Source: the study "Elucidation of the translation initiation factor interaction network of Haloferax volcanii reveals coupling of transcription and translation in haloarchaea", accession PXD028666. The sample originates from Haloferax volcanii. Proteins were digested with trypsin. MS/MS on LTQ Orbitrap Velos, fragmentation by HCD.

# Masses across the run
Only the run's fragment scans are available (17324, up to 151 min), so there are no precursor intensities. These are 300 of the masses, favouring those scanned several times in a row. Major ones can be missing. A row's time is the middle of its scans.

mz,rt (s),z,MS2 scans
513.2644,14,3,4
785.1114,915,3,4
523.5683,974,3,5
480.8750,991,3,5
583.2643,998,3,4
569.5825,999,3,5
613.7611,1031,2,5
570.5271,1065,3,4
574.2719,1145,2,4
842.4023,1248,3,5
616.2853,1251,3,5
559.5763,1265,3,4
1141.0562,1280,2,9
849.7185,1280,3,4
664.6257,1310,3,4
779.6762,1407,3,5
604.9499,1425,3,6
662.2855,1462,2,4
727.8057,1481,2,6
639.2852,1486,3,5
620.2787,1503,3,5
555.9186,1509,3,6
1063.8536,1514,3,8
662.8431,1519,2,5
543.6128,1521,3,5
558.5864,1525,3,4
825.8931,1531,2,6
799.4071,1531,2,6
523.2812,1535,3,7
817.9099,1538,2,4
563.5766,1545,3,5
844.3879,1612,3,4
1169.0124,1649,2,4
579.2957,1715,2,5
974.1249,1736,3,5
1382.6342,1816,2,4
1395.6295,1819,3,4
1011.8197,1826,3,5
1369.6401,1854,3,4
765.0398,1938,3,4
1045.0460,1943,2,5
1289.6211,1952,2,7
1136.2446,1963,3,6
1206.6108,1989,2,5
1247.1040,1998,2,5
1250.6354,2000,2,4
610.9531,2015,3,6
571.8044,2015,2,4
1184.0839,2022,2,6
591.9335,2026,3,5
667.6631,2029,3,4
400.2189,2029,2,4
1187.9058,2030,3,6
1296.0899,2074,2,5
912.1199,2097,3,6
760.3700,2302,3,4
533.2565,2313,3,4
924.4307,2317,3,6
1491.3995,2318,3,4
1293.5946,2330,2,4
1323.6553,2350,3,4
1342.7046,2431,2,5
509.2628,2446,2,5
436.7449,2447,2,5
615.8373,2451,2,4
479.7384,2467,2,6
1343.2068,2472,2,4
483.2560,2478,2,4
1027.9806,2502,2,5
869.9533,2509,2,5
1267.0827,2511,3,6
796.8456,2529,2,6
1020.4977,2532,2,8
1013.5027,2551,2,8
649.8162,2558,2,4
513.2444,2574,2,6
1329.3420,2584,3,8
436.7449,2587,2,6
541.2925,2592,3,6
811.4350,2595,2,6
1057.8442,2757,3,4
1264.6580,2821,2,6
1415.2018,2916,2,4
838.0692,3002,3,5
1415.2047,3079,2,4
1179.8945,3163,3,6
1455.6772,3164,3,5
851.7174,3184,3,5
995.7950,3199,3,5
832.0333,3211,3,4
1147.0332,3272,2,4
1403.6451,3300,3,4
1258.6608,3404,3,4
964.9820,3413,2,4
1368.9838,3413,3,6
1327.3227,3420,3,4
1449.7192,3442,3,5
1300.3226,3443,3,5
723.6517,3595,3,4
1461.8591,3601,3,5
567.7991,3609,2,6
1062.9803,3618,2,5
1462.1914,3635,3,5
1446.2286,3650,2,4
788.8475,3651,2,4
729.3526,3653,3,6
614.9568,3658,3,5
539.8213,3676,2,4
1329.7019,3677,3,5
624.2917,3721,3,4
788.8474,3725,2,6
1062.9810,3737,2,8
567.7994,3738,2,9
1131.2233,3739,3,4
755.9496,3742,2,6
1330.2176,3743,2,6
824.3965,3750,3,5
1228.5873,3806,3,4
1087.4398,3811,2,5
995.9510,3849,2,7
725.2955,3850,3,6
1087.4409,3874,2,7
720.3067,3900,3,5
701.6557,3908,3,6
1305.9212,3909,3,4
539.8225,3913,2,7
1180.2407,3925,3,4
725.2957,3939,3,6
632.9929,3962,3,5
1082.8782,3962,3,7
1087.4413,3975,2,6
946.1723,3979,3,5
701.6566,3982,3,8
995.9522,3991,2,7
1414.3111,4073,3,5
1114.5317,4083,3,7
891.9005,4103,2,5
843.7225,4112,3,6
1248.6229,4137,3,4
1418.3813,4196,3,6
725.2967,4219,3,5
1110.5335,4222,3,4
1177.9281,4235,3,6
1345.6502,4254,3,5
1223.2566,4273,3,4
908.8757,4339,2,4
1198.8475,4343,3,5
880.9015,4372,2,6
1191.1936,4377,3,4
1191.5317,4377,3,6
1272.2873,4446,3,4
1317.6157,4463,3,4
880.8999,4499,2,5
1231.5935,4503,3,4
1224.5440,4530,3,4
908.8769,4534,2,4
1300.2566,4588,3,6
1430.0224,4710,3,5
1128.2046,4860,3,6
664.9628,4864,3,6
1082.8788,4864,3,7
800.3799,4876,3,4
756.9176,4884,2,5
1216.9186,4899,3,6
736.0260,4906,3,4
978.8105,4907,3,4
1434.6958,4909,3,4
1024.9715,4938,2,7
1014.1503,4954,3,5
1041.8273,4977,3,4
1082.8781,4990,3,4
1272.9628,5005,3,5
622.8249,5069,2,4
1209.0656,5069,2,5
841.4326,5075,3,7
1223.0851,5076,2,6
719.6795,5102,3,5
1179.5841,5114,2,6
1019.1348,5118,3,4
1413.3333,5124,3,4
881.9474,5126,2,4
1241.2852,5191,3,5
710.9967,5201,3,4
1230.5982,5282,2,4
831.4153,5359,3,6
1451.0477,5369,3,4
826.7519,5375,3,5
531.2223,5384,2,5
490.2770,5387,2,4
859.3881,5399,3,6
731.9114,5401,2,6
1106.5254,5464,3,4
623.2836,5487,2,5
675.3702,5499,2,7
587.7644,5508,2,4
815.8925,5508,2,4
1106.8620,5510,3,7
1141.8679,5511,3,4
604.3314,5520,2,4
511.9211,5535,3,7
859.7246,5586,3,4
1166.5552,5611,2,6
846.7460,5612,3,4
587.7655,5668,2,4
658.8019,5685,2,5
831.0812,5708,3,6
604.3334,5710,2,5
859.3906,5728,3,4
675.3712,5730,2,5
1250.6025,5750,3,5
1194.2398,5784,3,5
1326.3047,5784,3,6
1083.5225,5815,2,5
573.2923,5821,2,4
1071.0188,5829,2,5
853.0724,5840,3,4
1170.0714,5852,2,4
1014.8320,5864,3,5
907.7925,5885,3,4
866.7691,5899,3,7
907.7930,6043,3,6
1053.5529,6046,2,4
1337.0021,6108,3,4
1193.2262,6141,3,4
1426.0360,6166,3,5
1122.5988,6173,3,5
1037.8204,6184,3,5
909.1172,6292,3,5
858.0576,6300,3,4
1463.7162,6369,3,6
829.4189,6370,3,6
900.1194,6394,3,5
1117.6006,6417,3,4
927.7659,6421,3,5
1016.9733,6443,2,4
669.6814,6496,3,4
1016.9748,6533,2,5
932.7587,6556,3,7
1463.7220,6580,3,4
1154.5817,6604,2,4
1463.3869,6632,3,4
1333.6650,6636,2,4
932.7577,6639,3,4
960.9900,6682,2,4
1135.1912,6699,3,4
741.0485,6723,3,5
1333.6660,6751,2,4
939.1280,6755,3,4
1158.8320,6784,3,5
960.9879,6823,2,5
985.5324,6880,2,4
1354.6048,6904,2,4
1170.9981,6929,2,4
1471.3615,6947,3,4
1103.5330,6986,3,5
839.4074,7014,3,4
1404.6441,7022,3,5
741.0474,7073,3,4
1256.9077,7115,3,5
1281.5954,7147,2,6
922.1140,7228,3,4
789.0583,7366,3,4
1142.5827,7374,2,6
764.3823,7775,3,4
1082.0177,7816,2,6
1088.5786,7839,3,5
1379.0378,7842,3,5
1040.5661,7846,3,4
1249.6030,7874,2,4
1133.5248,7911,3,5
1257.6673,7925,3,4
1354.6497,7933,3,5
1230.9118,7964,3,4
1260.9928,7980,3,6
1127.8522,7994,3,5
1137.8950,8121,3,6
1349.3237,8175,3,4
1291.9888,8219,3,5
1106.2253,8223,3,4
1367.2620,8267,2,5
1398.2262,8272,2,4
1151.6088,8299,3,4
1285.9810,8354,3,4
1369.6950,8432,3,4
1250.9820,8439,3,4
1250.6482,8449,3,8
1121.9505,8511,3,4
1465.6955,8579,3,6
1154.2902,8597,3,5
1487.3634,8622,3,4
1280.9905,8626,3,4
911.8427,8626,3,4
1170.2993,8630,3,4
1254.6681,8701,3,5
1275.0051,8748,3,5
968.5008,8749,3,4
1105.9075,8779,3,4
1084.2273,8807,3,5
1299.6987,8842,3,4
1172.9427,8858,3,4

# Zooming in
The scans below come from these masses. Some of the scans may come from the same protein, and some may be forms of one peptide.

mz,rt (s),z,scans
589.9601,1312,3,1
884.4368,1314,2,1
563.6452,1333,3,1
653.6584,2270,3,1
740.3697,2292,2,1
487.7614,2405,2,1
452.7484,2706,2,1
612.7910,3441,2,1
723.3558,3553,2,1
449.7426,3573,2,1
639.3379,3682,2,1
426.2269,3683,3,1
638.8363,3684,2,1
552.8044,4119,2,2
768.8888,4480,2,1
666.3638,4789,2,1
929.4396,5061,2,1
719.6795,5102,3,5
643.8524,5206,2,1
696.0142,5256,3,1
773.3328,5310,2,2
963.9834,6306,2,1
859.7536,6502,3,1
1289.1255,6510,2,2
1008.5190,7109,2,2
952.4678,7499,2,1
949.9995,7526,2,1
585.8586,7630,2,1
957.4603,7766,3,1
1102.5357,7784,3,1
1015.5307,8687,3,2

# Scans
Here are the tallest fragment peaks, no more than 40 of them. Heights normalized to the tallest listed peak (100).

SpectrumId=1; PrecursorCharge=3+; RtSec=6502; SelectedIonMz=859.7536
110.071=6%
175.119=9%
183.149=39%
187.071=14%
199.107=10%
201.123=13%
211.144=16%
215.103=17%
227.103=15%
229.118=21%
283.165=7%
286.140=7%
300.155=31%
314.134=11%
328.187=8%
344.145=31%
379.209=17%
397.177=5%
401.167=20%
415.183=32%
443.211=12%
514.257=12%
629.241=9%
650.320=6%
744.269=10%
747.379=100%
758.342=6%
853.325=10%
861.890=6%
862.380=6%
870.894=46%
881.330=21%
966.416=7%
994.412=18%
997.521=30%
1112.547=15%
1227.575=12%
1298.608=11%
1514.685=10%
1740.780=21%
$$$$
Match: VDIDALPIPESEADDHLPAAEGFR
Certainty: almost certain
Alternative assignments: none in contention
Source protein: Amidohydrolase (JK351_01440, A0A8T5BVU9)
Annotation: y1 = 175.119; y3 = 379.209; y6 = 650.320; y7 = 747.379; y9 = 997.521; y10 = 1112.547; y11 = 1227.575; y12 = 1298.608; y14 = 1514.685; y16 = 1740.780; y16^2+ = 870.894; b2 = 215.103; b3 = 328.187; b4 = 443.211; y16-18^2+ = 861.890; y16-17^2+ = 862.380; int(LP-28) = 183.149; int(DA) = 187.071; int(PE-28) = 199.107; int(DI-28) = 201.123; int(LP) = 211.144; int(PE) = 227.103; int(DI) = 229.118; int(IDA) = 300.155; int(PES) = 314.134; int(DID) = 344.145; int(DIDA) = 415.183; int(PESEAD) = 629.241; immonium H = 110.071

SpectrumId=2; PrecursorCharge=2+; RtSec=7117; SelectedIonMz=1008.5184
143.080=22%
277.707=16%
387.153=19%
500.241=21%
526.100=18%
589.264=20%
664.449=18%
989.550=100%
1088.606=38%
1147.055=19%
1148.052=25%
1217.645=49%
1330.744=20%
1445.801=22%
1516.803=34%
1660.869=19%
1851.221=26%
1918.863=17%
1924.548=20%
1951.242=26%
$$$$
Match: AAEDLADIEVPEYAQIIR
Certainty: highly likely
Alternative assignments: none in contention
Source protein: NADH-quinone oxidoreductase subunit C/D (nuoCD, D4GVF7)
Annotation: y8 = 989.550; y9 = 1088.606; y10 = 1217.645; y11 = 1330.744; y13 = 1516.803; b2 = 143.080; b4 = 387.153; b5 = 500.241; int(PEYAQ) = 589.264

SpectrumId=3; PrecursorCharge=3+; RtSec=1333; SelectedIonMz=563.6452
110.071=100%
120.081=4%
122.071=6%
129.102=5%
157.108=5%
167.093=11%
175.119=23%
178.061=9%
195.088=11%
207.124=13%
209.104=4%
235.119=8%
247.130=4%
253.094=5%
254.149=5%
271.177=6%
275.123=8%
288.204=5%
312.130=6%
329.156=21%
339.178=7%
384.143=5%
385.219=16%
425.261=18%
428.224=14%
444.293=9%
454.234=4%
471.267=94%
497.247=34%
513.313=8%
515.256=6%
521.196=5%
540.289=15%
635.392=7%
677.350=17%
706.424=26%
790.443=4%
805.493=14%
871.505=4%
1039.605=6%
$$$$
Match: RLDKPTSTIHDHLR
Certainty: almost certain
Alternative assignments: none in contention
Source protein: IclR family transcriptional regulator (JK351_03295, A0A8T5BYD9)
Annotation: y1 = 175.119; y2 = 288.204; y3 = 425.261; y4 = 540.289; y5 = 677.350; y5^2+ = 339.178; y6 = 790.443; b3 = 385.219; b4 = 513.313; y1-18 = 157.108; y2-17 = 271.177; immonium H = 110.071

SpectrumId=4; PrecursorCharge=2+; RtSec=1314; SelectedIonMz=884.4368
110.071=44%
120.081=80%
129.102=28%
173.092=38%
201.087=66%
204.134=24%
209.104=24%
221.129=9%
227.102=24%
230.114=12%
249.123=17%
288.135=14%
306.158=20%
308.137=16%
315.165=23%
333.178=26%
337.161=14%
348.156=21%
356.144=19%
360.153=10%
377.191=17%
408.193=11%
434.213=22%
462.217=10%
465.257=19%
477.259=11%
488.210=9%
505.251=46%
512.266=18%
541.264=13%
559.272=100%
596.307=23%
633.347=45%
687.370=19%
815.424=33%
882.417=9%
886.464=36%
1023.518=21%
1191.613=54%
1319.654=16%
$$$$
Match: AEFTGAPAHAGAKPEEGK
Certainty: almost certain
Alternative assignments: none in contention
Source protein: Amidohydrolase (JK351_01440, A0A8T5BVU9)
Annotation: y2 = 204.134; y3 = 333.178; y4 = 462.217; y5 = 559.272; y6 = 687.370; y8 = 815.424; y9 = 886.464; y10 = 1023.518; y10^2+ = 512.266; y12 = 1191.613; y12^2+ = 596.307; y14 = 1319.654; b2 = 201.087; b3 = 348.156; b9 = 882.417; b12^2+ = 541.264; y1-18 = 129.102; y3-18 = 315.165; b5-18 = 488.210; a2 = 173.092; int(AH) = 209.104; int(FT-28) = 221.129; int(PE) = 227.102; int(TGA) = 230.114; int(FT) = 249.123; int(PAH) = 306.158; int(AHAG) = 337.161; int(PEE) = 356.144; int(APAH) = 377.191; int(PAHAG) = 434.213; int(PAHAGA) = 505.251; immonium H = 110.071; immonium F = 120.081

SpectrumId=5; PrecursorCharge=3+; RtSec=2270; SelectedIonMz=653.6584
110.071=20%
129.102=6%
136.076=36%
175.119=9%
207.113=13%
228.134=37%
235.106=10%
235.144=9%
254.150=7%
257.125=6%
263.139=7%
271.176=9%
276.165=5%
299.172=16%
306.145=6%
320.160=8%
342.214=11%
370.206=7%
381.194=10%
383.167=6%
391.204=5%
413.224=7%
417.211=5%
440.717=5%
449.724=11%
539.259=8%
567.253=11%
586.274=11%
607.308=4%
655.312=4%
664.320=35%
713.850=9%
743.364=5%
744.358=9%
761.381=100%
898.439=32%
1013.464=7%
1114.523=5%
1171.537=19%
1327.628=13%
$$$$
Match: GGLAAYVGVGTDHPGGHHTR
Certainty: almost certain
Alternative assignments: none in contention
Source protein: Amidohydrolase (JK351_01440, A0A8T5BVU9)
Annotation: y1 = 175.119; y2 = 276.165; y3 = 413.224; y3^2+ = 207.113; y5 = 607.308; y6 = 664.320; y7 = 761.381; y7^2+ = 381.194; y8 = 898.439; y8^2+ = 449.724; y9 = 1013.464; y10 = 1114.523; y11 = 1171.537; y11^2+ = 586.274; y13 = 1327.628; y14^2+ = 713.850; b3 = 228.134; b4 = 299.172; b5 = 370.206; y7-18 = 743.364; y7-17 = 744.358; y8-18^2+ = 440.717; y13-18^2+ = 655.312; a4 = 271.176; a5 = 342.214; int(AY) = 235.106; int(YV-28) = 235.144; int(YV) = 263.139; int(AAY) = 306.145; int(YVG) = 320.160; immonium H = 110.071; immonium Y = 136.076

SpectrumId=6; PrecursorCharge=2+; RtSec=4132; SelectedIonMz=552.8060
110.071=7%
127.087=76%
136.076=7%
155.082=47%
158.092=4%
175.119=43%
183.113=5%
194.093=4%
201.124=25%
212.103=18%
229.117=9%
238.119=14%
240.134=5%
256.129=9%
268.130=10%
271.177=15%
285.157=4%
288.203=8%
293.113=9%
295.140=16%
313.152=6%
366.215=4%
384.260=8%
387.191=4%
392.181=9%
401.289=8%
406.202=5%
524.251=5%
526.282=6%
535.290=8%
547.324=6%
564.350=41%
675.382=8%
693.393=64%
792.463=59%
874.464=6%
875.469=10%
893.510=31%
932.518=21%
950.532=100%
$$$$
Match: GPGTVEYLLR
Certainty: almost certain
Alternative assignments: none in contention
Source protein: Alpha/beta hydrolase family protein (JK351_09940, A0A8T5C0D8)
Annotation: y1 = 175.119; y2 = 288.203; y3 = 401.289; y4 = 564.350; y5 = 693.393; y6 = 792.463; y7 = 893.510; y8 = 950.532; b2 = 155.082; b3 = 212.103; b4 = 313.152; y1-17 = 158.092; y2-17 = 271.177; y3-17 = 384.260; y4-17 = 547.324; y5-18 = 675.382; y8-18 = 932.518; b3-18 = 194.093; b4-18 = 295.140; a2 = 127.087; a4 = 285.157; int(TV-18) = 183.113; int(TV) = 201.124; int(VE) = 229.117; int(PGT-18) = 238.119; int(PGT) = 256.129; int(EY) = 293.113; int(GTVE) = 387.191; int(VEY) = 392.181; immonium Y = 136.076

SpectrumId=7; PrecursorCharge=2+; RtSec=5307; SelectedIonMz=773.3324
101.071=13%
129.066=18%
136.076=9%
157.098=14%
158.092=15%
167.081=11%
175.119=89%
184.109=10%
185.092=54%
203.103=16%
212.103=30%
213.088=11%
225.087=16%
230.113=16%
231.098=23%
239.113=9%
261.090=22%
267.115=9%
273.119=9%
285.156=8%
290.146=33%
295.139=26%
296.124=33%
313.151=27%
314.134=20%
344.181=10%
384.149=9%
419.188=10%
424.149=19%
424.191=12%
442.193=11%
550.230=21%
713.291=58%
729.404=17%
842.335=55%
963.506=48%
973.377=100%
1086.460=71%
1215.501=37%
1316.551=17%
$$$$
Match: GATTELMEYMEDR
Certainty: almost certain
Alternative assignments: none in contention
Source protein: Amidohydrolase (JK351_01440, A0A8T5BVU9)
Annotation: y1 = 175.119; y2 = 290.146; y3 = 419.188; y4 = 550.230; y5 = 713.291; y6 = 842.335; y7 = 973.377; y8 = 1086.460; y9 = 1215.501; y10 = 1316.551; b2 = 129.066; b3 = 230.113; y1-17 = 158.092; y2-17 = 273.119; b3-18 = 212.103; b4-18 = 313.151; b5-18 = 442.193; a2 = 101.071; int(TT-18) = 185.092; int(TT) = 203.103; int(TE-18) = 213.088; int(TE) = 231.098; int(ME) = 261.090; int(TEL) = 344.181; immonium Y = 136.076

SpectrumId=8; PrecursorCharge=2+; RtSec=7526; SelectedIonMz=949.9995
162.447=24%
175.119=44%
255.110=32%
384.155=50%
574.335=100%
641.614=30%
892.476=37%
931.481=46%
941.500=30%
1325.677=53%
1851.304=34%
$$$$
Match: DREIVQNILEDLTGQR
Certainty: more likely than not
Alternative assignments: DRELVQNILEDLTGQR (less likely)
Source protein: NADH-quinone oxidoreductase subunit C/D (nuoCD, D4GVF7)
Annotation (top candidate): y1 = 175.119; y5 = 574.335; y8 = 931.481; y15^2+ = 892.476; b11 = 1325.677; b2-17 = 255.110; b3-17 = 384.155; precursor-17^2+ = 941.500

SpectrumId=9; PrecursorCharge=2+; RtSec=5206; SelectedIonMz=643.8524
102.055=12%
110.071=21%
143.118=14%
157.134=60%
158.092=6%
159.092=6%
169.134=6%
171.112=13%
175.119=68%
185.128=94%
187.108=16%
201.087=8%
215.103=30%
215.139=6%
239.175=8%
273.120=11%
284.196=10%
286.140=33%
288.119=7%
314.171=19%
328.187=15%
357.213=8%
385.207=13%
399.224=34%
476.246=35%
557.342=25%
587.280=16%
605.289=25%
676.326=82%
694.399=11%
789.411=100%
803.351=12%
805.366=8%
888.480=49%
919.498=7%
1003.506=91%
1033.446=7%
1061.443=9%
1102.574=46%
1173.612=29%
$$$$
Match: IAVDVLAESVDR
Certainty: almost certain
Alternative assignments: none in contention
Source protein: Amidohydrolase (JK351_01440, A0A8T5BVU9)
Annotation: y1 = 175.119; y4 = 476.246; y5 = 605.289; y6 = 676.326; y7 = 789.411; y8 = 888.480; y9 = 1003.506; y10 = 1102.574; y11 = 1173.612; b2 = 185.128; b3 = 284.196; b4 = 399.224; y1-17 = 158.092; y2-17 = 273.120; y5-18 = 587.280; a2 = 157.134; int(AV-28) = 143.118; int(AV) = 171.112; int(SV) = 187.108; int(AE) = 201.087; int(VD) = 215.103; int(AVD) = 286.140; int(AES) = 288.119; int(VDV) = 314.171; int(DVL) = 328.187; int(AVDV) = 385.207; immonium E = 102.055

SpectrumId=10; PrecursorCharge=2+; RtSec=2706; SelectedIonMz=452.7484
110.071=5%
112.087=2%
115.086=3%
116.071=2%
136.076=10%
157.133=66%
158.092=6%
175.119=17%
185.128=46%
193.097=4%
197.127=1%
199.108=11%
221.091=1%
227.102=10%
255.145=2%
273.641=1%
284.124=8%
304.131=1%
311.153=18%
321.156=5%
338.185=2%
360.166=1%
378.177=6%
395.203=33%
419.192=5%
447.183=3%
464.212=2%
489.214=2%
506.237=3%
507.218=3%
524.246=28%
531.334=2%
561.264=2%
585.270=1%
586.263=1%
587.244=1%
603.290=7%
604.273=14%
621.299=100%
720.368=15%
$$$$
Match: ALVPEGYR
Certainty: almost certain
Alternative assignments: none in contention
Source protein: Alpha/beta hydrolase family protein (JK351_09940, A0A8T5C0D8)
Annotation: y1 = 175.119; y2 = 338.185; y3 = 395.203; y4 = 524.246; y5 = 621.299; y5^2+ = 311.153; y6 = 720.368; b2 = 185.128; y1-17 = 158.092; y2-17 = 321.156; y3-17 = 378.177; y4-18 = 506.237; y4-17 = 507.218; y5-18 = 603.290; y5-17 = 604.273; a2 = 157.133; int(GY-28) = 193.097; int(VP) = 197.127; int(PE-28) = 199.108; int(GY) = 221.091; int(PE) = 227.102; int(PEG) = 284.124; immonium R-17 = 112.087; immonium Y = 136.076

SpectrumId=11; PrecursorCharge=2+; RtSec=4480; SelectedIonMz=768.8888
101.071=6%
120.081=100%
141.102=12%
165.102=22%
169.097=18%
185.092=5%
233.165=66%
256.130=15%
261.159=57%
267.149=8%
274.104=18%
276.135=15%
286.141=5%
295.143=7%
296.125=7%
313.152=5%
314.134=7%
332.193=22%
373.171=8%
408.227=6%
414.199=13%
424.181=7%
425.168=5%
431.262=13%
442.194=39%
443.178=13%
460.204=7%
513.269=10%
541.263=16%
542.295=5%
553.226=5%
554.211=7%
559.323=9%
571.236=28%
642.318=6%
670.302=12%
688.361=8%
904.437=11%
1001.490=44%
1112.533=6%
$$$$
Match: LFFQPSEEQVAGGK
Certainty: almost certain
Alternative assignments: none in contention
Source protein: Amidohydrolase (JK351_01440, A0A8T5BVU9)
Annotation: y4 = 332.193; y5 = 431.262; y6 = 559.323; y7 = 688.361; y9 = 904.437; y10 = 1001.490; b2 = 261.159; b3 = 408.227; y6-17 = 542.295; a2 = 233.165; int(PS) = 185.092; int(FF-28) = 267.149; int(FQ) = 276.135; int(FF) = 295.143; int(PSE-18) = 296.125; int(QPS) = 313.152; int(PSE) = 314.134; int(QPSE) = 442.194; int(PSEE) = 443.178; int(PSEEQ) = 571.236; int(PSEEQV) = 670.302; immonium Q = 101.071; immonium F = 120.081

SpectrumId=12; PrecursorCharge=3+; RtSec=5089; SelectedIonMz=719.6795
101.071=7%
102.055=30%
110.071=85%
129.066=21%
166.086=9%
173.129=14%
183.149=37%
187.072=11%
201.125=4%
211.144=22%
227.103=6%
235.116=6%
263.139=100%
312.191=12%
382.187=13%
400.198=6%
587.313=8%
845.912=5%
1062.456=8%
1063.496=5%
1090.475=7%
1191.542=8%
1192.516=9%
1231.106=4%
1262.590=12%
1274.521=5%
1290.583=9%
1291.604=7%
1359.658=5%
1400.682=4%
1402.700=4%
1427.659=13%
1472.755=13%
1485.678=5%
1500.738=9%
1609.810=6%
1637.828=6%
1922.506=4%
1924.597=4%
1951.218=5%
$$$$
Match: none found

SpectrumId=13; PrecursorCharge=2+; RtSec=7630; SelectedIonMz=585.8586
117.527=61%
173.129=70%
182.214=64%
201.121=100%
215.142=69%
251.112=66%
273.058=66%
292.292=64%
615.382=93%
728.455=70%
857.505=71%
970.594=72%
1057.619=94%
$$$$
Match: ISLELVDLLR
Certainty: almost certain
Alternative assignments: none in contention
Source protein: IclR family transcriptional regulator (JK351_03295, A0A8T5BYD9)
Annotation: y5 = 615.382; y6 = 728.455; y7 = 857.505; y8 = 970.594; y9 = 1057.619; b2 = 201.121; a2 = 173.129

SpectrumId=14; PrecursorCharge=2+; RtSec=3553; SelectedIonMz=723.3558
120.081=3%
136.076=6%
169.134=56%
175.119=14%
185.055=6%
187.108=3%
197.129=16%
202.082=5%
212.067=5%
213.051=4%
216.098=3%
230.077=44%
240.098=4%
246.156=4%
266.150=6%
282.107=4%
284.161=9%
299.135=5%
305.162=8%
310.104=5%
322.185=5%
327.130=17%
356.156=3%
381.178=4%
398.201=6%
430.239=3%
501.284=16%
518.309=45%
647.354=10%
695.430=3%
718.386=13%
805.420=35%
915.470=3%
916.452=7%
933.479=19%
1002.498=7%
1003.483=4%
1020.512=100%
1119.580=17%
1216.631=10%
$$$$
Match: DNPVSQSAEPVFR
Certainty: almost certain
Alternative assignments: none in contention
Source protein: NADH-quinone oxidoreductase subunit C/D (nuoCD, D4GVF7)
Annotation: y1 = 175.119; y2 = 322.185; y4 = 518.309; y5 = 647.354; y6 = 718.386; y7 = 805.420; y8 = 933.479; y9 = 1020.512; y10 = 1119.580; y11 = 1216.631; b2 = 230.077; b3 = 327.130; y2-17 = 305.162; y4-17 = 501.284; y8-18 = 915.470; y8-17 = 916.452; y9-18 = 1002.498; y9-17 = 1003.483; b2-18 = 212.067; b2-17 = 213.051; b3-17 = 310.104; a2 = 202.082; a3 = 299.135; int(PV-28) = 169.134; int(VS) = 187.108; int(PV) = 197.129; int(SQ) = 216.098; int(PVS-18) = 266.150; int(PVS) = 284.161; int(NPVS) = 398.201; immonium F = 120.081

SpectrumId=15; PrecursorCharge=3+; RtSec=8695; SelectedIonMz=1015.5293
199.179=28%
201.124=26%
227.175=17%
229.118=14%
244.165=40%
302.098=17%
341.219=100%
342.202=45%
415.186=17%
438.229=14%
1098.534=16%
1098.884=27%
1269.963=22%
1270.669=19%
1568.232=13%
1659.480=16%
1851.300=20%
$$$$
Match: LLDIDDALDAAGWTGAALHEFAPLLNPPK
Certainty: about even
Alternative assignments: none in contention
Source protein: Alpha/beta hydrolase family protein (JK351_09940, A0A8T5C0D8), if the peptide is right
Annotation: y2 = 244.165; y3 = 341.219; b2 = 227.175; b3 = 342.202; b21^2+ = 1098.534; a2 = 199.179; int(LD-28) = 201.124; int(LD) = 229.118; int(DDA) = 302.098; int(IDDA) = 415.186

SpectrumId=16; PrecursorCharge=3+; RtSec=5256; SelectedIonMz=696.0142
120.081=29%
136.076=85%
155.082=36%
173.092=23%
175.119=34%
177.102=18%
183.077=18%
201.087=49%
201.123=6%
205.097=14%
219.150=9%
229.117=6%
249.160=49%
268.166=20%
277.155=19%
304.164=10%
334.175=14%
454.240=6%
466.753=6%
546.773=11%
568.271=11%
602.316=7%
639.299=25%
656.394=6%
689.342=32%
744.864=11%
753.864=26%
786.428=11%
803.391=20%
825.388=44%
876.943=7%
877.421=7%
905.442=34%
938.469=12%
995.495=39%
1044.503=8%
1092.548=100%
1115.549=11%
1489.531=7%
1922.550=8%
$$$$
Match: LYGFVESSAAEEFPRVER
Certainty: almost certain
Alternative assignments: none in contention
Source protein: Alpha/beta hydrolase family protein (JK351_09940, A0A8T5C0D8)
Annotation: y1 = 175.119; y2 = 304.164; y5 = 656.394; y7^2+ = 466.753; y10^2+ = 602.316; y12^2+ = 689.342; y13^2+ = 753.864; y14^2+ = 803.391; y15^2+ = 876.943; y16^2+ = 905.442; b2 = 277.155; b3 = 334.175; y6-17 = 786.428; y8-17 = 1044.503; y9-17 = 1115.549; y13-18^2+ = 744.864; a2 = 249.160; int(AE-28) = 173.092; int(GF-28) = 177.102; int(AE-18) = 183.077; int(AE) = 201.087; int(VE-28) = 201.123; int(GF) = 205.097; int(VE) = 229.117; immonium F = 120.081; immonium Y = 136.076

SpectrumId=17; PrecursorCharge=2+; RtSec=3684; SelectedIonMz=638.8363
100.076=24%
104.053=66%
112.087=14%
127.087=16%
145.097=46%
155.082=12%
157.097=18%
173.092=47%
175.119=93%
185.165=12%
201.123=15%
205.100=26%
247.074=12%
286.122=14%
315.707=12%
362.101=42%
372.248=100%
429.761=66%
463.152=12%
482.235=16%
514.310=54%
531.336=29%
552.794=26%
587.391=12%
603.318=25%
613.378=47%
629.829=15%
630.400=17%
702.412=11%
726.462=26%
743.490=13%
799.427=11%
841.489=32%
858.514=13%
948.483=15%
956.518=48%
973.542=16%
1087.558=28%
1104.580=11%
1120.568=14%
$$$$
Match: ATMDDLVSLRR
Certainty: almost certain
Alternative assignments: none in contention
Source protein: Amidohydrolase (JK351_01440, A0A8T5BVU9)
Annotation: y1 = 175.119; y4 = 531.336; y5 = 630.400; y5^2+ = 315.707; y6 = 743.490; y6^2+ = 372.248; y7 = 858.514; y7^2+ = 429.761; y8 = 973.542; y9 = 1104.580; y9^2+ = 552.794; y10^2+ = 603.318; b2 = 173.092; y4-17 = 514.310; y5-17 = 613.378; y6-17 = 726.462; y7-17 = 841.489; y8-17 = 956.518; y9-17 = 1087.558; b2-18 = 155.082; b3-18 = 286.122; a2 = 145.097; precursor-18^2+ = 629.829; int(SL) = 201.123; int(MD) = 247.074; int(MDD) = 362.101; int(TMDD) = 463.152; immonium M = 104.053; immonium R-17 = 112.087

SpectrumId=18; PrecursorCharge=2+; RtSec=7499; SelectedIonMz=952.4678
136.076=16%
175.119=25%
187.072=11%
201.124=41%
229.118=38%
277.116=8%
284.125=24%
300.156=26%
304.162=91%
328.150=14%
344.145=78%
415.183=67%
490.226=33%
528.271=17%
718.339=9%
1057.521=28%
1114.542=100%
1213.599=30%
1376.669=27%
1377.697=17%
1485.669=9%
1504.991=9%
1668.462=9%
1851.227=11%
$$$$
Match: DLDALYVGPEILDADER
Certainty: almost certain
Alternative assignments: none in contention
Source protein: Amidohydrolase (JK351_01440, A0A8T5BVU9)
Annotation: y1 = 175.119; y2 = 304.162; y4 = 490.226; y6 = 718.339; y9 = 1057.521; y10 = 1114.542; y11 = 1213.599; y12 = 1376.669; b2 = 229.118; b3 = 344.145; b4 = 415.183; b5 = 528.271; a2 = 201.124; int(DA) = 187.072; int(GPE) = 284.125; int(LDA) = 300.156; immonium Y = 136.076

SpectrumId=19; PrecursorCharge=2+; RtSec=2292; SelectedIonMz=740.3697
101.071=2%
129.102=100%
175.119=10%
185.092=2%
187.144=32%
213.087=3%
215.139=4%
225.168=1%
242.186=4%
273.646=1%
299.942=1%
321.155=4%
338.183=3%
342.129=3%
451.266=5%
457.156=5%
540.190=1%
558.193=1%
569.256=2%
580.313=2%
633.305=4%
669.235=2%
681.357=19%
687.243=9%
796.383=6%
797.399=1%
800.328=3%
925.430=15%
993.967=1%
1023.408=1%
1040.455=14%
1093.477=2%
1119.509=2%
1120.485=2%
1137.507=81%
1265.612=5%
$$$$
Match: TLKPDEDTEIYR
Certainty: almost certain
Alternative assignments: none in contention
Source protein: NADH-quinone oxidoreductase subunit C/D (nuoCD, D4GVF7)
Annotation: y1 = 175.119; y2 = 338.183; y3 = 451.266; y4 = 580.313; y5 = 681.357; y6 = 796.383; y7 = 925.430; y8 = 1040.455; y9 = 1137.507; y9^2+ = 569.256; y10 = 1265.612; y10^2+ = 633.305; b2 = 215.139; y2-17 = 321.155; y9-17 = 1120.485; a2 = 187.144; int(PD-28) = 185.092; int(PD) = 213.087; int(LK) = 242.186; int(PDE) = 342.129; int(PDED) = 457.156; int(PDEDTE) = 687.243

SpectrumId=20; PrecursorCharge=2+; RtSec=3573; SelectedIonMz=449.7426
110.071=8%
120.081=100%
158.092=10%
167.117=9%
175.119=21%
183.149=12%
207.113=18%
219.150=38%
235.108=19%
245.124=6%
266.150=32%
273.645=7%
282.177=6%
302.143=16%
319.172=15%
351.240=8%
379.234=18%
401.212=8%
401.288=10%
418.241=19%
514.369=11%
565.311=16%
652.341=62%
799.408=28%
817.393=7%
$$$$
Match: VFSFVGSR
Certainty: almost certain
Alternative assignments: none in contention
Source protein: Alpha/beta hydrolase family protein (JK351_09940, A0A8T5C0D8)
Annotation: y1 = 175.119; y3 = 319.172; y4 = 418.241; y5 = 565.311; y6 = 652.341; y7 = 799.408; y1-17 = 158.092; y2-17 = 245.124; y3-17 = 302.143; y4-17 = 401.212; a2 = 219.150; int(FS-28) = 207.113; int(FS) = 235.108; immonium F = 120.081

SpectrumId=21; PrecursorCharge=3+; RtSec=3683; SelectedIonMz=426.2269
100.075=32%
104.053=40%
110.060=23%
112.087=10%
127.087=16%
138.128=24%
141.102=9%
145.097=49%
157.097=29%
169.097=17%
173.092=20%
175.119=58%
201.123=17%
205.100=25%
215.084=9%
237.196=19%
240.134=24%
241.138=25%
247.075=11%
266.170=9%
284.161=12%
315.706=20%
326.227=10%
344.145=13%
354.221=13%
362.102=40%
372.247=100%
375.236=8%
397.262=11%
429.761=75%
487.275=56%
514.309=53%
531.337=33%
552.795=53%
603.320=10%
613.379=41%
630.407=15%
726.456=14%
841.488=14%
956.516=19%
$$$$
Same neutral mass as scan 17, at another charge and at about the same time. Shared peaks include scan 17's y1, y4, y5, y5^2+, y6^2+, y7^2+, y9^2+ and y10^2+.
Match: ATMDDLVSLRR
Certainty: almost certain
Alternative assignments: none in contention
Source protein: Amidohydrolase (JK351_01440, A0A8T5BVU9)
Annotation: y1 = 175.119; y4 = 531.337; y4^2+ = 266.170; y5 = 630.407; y5^2+ = 315.706; y6^2+ = 372.247; y7^2+ = 429.761; y8^2+ = 487.275; y9^2+ = 552.795; y10^2+ = 603.320; b2 = 173.092; y4-17 = 514.309; y5-17 = 613.379; y6-17 = 726.456; y7-17 = 841.488; y8-17 = 956.516; a2 = 145.097; int(SL) = 201.123; int(MD) = 247.075; int(DDL) = 344.145; int(MDD) = 362.102; immonium M = 104.053; immonium R-17 = 112.087

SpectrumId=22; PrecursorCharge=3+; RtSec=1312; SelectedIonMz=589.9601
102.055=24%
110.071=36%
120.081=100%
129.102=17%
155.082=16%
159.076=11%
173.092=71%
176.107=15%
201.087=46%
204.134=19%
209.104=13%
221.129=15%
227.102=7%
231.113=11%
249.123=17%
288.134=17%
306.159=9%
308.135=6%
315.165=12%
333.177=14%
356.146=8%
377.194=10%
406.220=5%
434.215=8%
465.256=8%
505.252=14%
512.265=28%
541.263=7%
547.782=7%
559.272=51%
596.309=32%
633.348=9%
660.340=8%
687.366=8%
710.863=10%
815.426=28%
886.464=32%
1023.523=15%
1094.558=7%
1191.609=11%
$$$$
Same neutral mass as scan 4, at another charge and at about the same time. Shared peaks include that scan's y5, y6, y8, y9, y10, y10^2+, y12 and y12^2+.
Match: AEFTGAPAHAGAKPEEGK
Certainty: almost certain
Alternative assignments: none in contention
Source protein: Amidohydrolase (JK351_01440, A0A8T5BVU9)
Annotation: y2 = 204.134; y3 = 333.177; y5 = 559.272; y6 = 687.366; y8 = 815.426; y9 = 886.464; y10 = 1023.523; y10^2+ = 512.265; y11 = 1094.558; y11^2+ = 547.782; y12 = 1191.609; y12^2+ = 596.309; y14^2+ = 660.340; y15^2+ = 710.863; b2 = 201.087; y1-18 = 129.102; y3-18 = 315.165; a2 = 173.092; int(TG) = 159.076; int(AH) = 209.104; int(FT-28) = 221.129; int(PE) = 227.102; int(FT-18) = 231.113; int(FT) = 249.123; int(PEE) = 356.146; int(APAH) = 377.194; int(PAHAG) = 434.215; int(PAHAGA) = 505.252; immonium E = 102.055; immonium H = 110.071; immonium F = 120.081

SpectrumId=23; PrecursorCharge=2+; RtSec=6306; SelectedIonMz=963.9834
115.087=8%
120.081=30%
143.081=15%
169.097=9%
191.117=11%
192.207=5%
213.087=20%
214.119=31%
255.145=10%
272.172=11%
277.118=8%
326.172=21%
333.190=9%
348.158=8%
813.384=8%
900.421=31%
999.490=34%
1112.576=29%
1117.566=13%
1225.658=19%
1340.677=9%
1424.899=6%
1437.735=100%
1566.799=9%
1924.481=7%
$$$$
Match: AAAFEPDIIVSGYSAYPR
Certainty: almost certain
Alternative assignments: none in contention
Source protein: Serine hydroxymethyltransferase (glyA1, D4GXG2)
Annotation: y2 = 272.172; y7 = 813.384; y8 = 900.421; y9 = 999.490; y10 = 1112.576; y11 = 1225.658; y12 = 1340.677; y13 = 1437.735; b2 = 143.081; b3 = 214.119; y2-17 = 255.145; a2 = 115.087; int(PD) = 213.087; int(FE) = 277.118; int(PDI) = 326.172; int(AFE) = 348.158; immonium F = 120.081

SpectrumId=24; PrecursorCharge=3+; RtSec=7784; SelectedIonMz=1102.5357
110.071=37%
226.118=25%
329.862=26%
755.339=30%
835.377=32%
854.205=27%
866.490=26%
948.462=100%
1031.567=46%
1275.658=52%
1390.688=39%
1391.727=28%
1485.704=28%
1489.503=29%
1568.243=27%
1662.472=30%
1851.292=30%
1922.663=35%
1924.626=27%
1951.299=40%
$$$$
Match: IRDFMDGLPQALEEYHDMITSNEILQAR
Certainty: about even
Alternative assignments: none in contention
Source protein: NADH-quinone oxidoreductase subunit C/D (nuoCD, D4GVF7), if the peptide is right
Annotation: y9 = 1031.567; y11 = 1275.658; y12 = 1390.688; b7 = 835.377; b8 = 948.462; int(PQ) = 226.118; immonium H = 110.071

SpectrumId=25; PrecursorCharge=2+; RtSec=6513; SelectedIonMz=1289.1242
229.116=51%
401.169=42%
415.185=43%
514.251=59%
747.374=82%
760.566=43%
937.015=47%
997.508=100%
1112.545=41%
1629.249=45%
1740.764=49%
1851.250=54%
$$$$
Same neutral mass as scan 1, at another charge and at about the same time. Recurring here: that scan's y7, y9, y10 and y16.
Match: VDIDALPIPESEADDHLPAAEGFR
Certainty: about even
Alternative assignments: none in contention
Source protein: Amidohydrolase (JK351_01440, A0A8T5BVU9), if the peptide is right
Annotation: y7 = 747.374; y9 = 997.508; y10 = 1112.545; y16 = 1740.764; b5 = 514.251; int(DI) = 229.116

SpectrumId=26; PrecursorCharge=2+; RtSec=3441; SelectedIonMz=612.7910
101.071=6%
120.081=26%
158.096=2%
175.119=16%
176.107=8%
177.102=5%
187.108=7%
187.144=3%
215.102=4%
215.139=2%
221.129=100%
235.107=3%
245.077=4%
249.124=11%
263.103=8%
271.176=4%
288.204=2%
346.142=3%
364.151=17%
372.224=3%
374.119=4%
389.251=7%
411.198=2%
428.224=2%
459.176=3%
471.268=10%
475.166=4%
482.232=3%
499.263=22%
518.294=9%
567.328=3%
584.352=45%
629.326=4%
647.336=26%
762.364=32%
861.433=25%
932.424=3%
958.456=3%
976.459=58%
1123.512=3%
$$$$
Match: TFDVDEETIR
Certainty: almost certain
Alternative assignments: none in contention
Source protein: Amidohydrolase (JK351_01440, A0A8T5BVU9)
Annotation: y1 = 175.119; y2 = 288.204; y3 = 389.251; y4 = 518.294; y5 = 647.336; y6 = 762.364; y7 = 861.433; y8 = 976.459; b2 = 249.124; b3 = 364.151; y2-17 = 271.176; y3-17 = 372.224; y5-18 = 629.326; y8-18 = 958.456; b3-18 = 346.142; a2 = 221.129; int(DV-28) = 187.108; int(TI-28) = 187.144; int(DV) = 215.102; int(TI) = 215.139; int(FD-28) = 235.107; int(DE) = 245.077; int(FD) = 263.103; int(DEE) = 374.119; int(DVDE) = 459.176; int(DEET) = 475.166; immonium F = 120.081

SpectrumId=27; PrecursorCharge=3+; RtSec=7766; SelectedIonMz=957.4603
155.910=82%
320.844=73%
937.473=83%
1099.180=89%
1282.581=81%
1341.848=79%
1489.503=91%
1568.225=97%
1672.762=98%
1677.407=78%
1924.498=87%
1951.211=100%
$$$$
Match: SPAGTASGELVDLGYGLTEDFDRDLSGK
Certainty: about even
Alternative assignments: none in contention
Source protein: Carboxypeptidase Q (JK351_13955, A0A8T5C345), if the peptide is right
Annotation: y8 = 937.473; y11 = 1282.581; y15 = 1672.762

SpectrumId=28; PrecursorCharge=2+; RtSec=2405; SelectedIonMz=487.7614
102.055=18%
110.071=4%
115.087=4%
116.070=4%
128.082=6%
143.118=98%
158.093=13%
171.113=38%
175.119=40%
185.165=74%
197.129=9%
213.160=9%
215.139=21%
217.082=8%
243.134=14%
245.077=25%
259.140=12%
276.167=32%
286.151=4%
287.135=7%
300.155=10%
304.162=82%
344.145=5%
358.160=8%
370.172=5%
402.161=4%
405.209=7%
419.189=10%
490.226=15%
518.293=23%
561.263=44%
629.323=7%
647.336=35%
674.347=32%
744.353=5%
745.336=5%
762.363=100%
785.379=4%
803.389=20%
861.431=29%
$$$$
Match: LVDELETR
Certainty: almost certain
Alternative assignments: none in contention
Source protein: Amidohydrolase (JK351_01440, A0A8T5BVU9)
Annotation: y1 = 175.119; y2 = 276.167; y3 = 405.209; y4 = 518.293; y5 = 647.336; y6 = 762.363; y7 = 861.431; b2 = 213.160; y1-17 = 158.093; y2-17 = 259.140; y5-18 = 629.323; y6-18 = 744.353; y6-17 = 745.336; a2 = 185.165; int(EL-28) = 215.139; int(DE-28) = 217.082; int(EL) = 243.134; int(DE) = 245.077; int(VDE) = 344.145; int(DEL) = 358.160; immonium E = 102.055
Probable co-eluting peptide: GLELAADER, charge 2, m/z 487.25; its peaks: b2 = 171.113; b3 = 300.155; y2 = 304.162; y3 = 419.189; y4 = 490.226; y5 = 561.263; y6 = 674.347; y7 = 803.389

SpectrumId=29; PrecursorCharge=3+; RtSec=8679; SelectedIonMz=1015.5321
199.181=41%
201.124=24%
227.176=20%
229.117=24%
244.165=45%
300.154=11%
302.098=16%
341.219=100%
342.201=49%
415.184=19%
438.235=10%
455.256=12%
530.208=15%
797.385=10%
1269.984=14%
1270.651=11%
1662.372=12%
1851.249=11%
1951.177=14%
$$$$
Match: LLDIDDALDAAGWTGAALHEFAPLLNPPK
Certainty: about even
Alternative assignments: none in contention
Source protein: Alpha/beta hydrolase family protein (JK351_09940, A0A8T5C0D8), if the peptide is right
Annotation: y2 = 244.165; y3 = 341.219; y4 = 455.256; b2 = 227.176; b3 = 342.201; y4-17 = 438.235; a2 = 199.181; int(LD-28) = 201.124; int(LD) = 229.117; int(DAL) = 300.154; int(DDA) = 302.098; int(IDDA) = 415.184

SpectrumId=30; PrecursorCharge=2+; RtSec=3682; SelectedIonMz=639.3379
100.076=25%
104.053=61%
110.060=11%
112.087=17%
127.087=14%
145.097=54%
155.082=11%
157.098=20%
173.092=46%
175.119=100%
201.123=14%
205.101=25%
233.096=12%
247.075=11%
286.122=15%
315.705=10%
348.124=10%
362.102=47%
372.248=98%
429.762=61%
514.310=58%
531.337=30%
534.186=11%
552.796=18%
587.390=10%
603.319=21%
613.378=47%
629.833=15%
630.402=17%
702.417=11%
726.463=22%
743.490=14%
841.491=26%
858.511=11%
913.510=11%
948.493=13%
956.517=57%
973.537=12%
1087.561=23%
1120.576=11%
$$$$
Match: ATMDDLVSLRR selected as M+1
Certainty: almost certain
Alternative assignments: none in contention
Source protein: Amidohydrolase (JK351_01440, A0A8T5BVU9)
Annotation: y1 = 175.119; y4 = 531.337; y5 = 630.402; y5^2+ = 315.705; y6 = 743.490; y6^2+ = 372.248; y7 = 858.511; y7^2+ = 429.762; y8 = 973.537; y9^2+ = 552.796; y10^2+ = 603.319; b2 = 173.092; b5 = 534.186; y4-17 = 514.310; y5-17 = 613.378; y6-17 = 726.463; y7-17 = 841.491; y8-17 = 956.517; y9-17 = 1087.561; b2-18 = 155.082; b3-18 = 286.122; a2 = 145.097; precursor-18^2+ = 629.833; int(SL) = 201.123; int(TM-28) = 205.101; int(TM) = 233.096; int(MD) = 247.075; int(TMD) = 348.124; int(MDD) = 362.102; immonium M = 104.053; immonium R-17 = 112.087

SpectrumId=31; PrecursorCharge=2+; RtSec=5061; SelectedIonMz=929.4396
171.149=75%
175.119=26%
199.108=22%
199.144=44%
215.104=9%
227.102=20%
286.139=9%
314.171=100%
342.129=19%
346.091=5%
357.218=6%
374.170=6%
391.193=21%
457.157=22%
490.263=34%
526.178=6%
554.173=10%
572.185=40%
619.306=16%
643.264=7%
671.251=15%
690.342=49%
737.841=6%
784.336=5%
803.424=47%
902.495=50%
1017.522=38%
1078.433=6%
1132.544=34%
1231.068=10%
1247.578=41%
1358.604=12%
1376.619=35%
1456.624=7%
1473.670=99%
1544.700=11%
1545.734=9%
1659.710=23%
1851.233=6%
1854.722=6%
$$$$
Match: VVDAPEDDDVLAEVSER
Certainty: almost certain
Alternative assignments: none in contention
Source protein: Serine hydroxymethyltransferase (glyA1, D4GXG2)
Annotation: y1 = 175.119; y3 = 391.193; y4 = 490.263; y5 = 619.306; y6 = 690.342; y7 = 803.424; y8 = 902.495; y9 = 1017.522; y10 = 1132.544; y11 = 1247.578; y12 = 1376.619; y13 = 1473.670; y14 = 1544.700; b2 = 199.144; b3 = 314.171; y3-17 = 374.170; y12-18 = 1358.604; a2 = 171.149; int(PE-28) = 199.108; int(VD) = 215.104; int(PE) = 227.102; int(VDA) = 286.139; int(PED) = 342.129; int(DDD) = 346.091; int(PEDD) = 457.157; int(PEDDD) = 572.185; int(PEDDDV) = 671.251

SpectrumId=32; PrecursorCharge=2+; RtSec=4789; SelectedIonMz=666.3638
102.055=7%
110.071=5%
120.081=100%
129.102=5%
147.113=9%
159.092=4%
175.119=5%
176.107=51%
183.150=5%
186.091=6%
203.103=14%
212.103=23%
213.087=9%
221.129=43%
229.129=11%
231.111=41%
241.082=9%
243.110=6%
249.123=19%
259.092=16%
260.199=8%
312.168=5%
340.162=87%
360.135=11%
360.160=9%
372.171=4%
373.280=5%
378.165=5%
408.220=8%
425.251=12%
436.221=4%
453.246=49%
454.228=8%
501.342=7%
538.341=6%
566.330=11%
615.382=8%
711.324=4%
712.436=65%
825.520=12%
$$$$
Match: FTEELPNQILK
Certainty: almost certain
Alternative assignments: none in contention
Source protein: IclR family transcriptional regulator (JK351_03295, A0A8T5BYD9)
Annotation: y1 = 147.113; y2 = 260.199; y3 = 373.280; y4 = 501.342; y5 = 615.382; y6 = 712.436; y7 = 825.520; b2 = 249.123; b3 = 378.165; y1-18 = 129.102; b2-18 = 231.111; b3-18 = 360.160; a2 = 221.129; int(PN) = 212.103; int(EE-18) = 241.082; int(NQ) = 243.110; int(EE) = 259.092; int(PNQ) = 340.162; int(LPNQ) = 453.246; int(ELPN) = 454.228; int(PNQIL) = 566.330; immonium E = 102.055; immonium F = 120.081

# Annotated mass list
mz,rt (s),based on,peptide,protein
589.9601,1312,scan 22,AEFTGAPAHAGAKPEEGK,Amidohydrolase (A0A8T5BVU9)
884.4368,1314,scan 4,AEFTGAPAHAGAKPEEGK,Amidohydrolase (A0A8T5BVU9)
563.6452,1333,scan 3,RLDKPTSTIHDHLR,IclR family transcriptional regulator (A0A8T5BYD9)
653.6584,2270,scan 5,GGLAAYVGVGTDHPGGHHTR,Amidohydrolase (A0A8T5BVU9)
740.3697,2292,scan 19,TLKPDEDTEIYR,nuoCD
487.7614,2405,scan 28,LVDELETR,Amidohydrolase (A0A8T5BVU9)
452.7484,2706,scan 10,ALVPEGYR,Alpha/beta hydrolase family protein (A0A8T5C0D8)
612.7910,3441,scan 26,TFDVDEETIR,Amidohydrolase (A0A8T5BVU9)
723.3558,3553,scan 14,DNPVSQSAEPVFR,nuoCD
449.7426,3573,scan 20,VFSFVGSR,Alpha/beta hydrolase family protein (A0A8T5C0D8)
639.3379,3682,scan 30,ATMDDLVSLRR selected as M+1,Amidohydrolase (A0A8T5BVU9)
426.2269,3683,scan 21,ATMDDLVSLRR,Amidohydrolase (A0A8T5BVU9)
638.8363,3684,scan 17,ATMDDLVSLRR,Amidohydrolase (A0A8T5BVU9)
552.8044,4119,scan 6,GPGTVEYLLR,Alpha/beta hydrolase family protein (A0A8T5C0D8)
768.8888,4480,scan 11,LFFQPSEEQVAGGK,Amidohydrolase (A0A8T5BVU9)
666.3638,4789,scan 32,FTEELPNQILK,IclR family transcriptional regulator (A0A8T5BYD9)
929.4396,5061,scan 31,VVDAPEDDDVLAEVSER,glyA1
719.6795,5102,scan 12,unknown,-
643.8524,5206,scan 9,IAVDVLAESVDR,Amidohydrolase (A0A8T5BVU9)
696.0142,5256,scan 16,LYGFVESSAAEEFPRVER,Alpha/beta hydrolase family protein (A0A8T5C0D8)
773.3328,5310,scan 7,GATTELMEYMEDR,Amidohydrolase (A0A8T5BVU9)
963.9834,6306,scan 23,AAAFEPDIIVSGYSAYPR,glyA1
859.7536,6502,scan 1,VDIDALPIPESEADDHLPAAEGFR,Amidohydrolase (A0A8T5BVU9)
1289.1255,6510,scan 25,VDIDALPIPESEADDHLPAAEGFR (uncertain),"Amidohydrolase (A0A8T5BVU9), if the peptide is right"
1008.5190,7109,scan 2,AAEDLADIEVPEYAQIIR,nuoCD
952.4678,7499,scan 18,DLDALYVGPEILDADER,Amidohydrolase (A0A8T5BVU9)
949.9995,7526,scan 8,DREIVQNILEDLTGQR (I or L uncertain),nuoCD
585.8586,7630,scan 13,ISLELVDLLR,IclR family transcriptional regulator (A0A8T5BYD9)
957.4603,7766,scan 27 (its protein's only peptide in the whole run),SPAGTASGELVDLGYGLTEDFDRDLSGK (uncertain),"Carboxypeptidase Q (A0A8T5C345), if the peptide is right (rests on one peptide)"
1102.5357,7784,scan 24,IRDFMDGLPQALEEYHDMITSNEILQAR (uncertain),"nuoCD, if the peptide is right"
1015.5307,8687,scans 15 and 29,LLDIDDALDAAGWTGAALHEFAPLLNPPK (uncertain),"Alpha/beta hydrolase family protein (A0A8T5C0D8), if the peptide is right"

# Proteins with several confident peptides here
- Scans 1, 4, 5, 7, 9, 11, 17, 18, 21, 22, 26, 28 and 30: 10 peptides of Amidohydrolase (JK351_01440, A0A8T5BVU9). These scans cover residues 5-15, 34-58, 110-133, 170-183, 226-243, 295-307 and 380-421 of its 427 residues. Scan 25 may belong here too.
- Scans 2, 8, 14 and 19: 4 peptides of NADH-quinone oxidoreductase subunit C/D (nuoCD, D4GVF7). These scans cover residues 104-116, 262-279, 316-331 and 481-492 of its 557 residues. Scan 24 may belong here too.
- Scans 3, 13 and 32: 3 peptides of IclR family transcriptional regulator (JK351_03295, A0A8T5BYD9). These scans cover residues 12-21, 34-47 and 230-240 of its 252 residues.
- Scans 6, 10, 16 and 20: 4 peptides of Alpha/beta hydrolase family protein (JK351_09940, A0A8T5C0D8). These scans cover residues 167-184, 190-199, 259-266 and 412-419 of its 485 residues. Scans 15 and 29 may belong here too.
- Scans 23 and 31: 2 peptides of Serine hydroxymethyltransferase (glyA1, D4GXG2). These scans cover residues 161-178 and 387-403 of its 415 residues.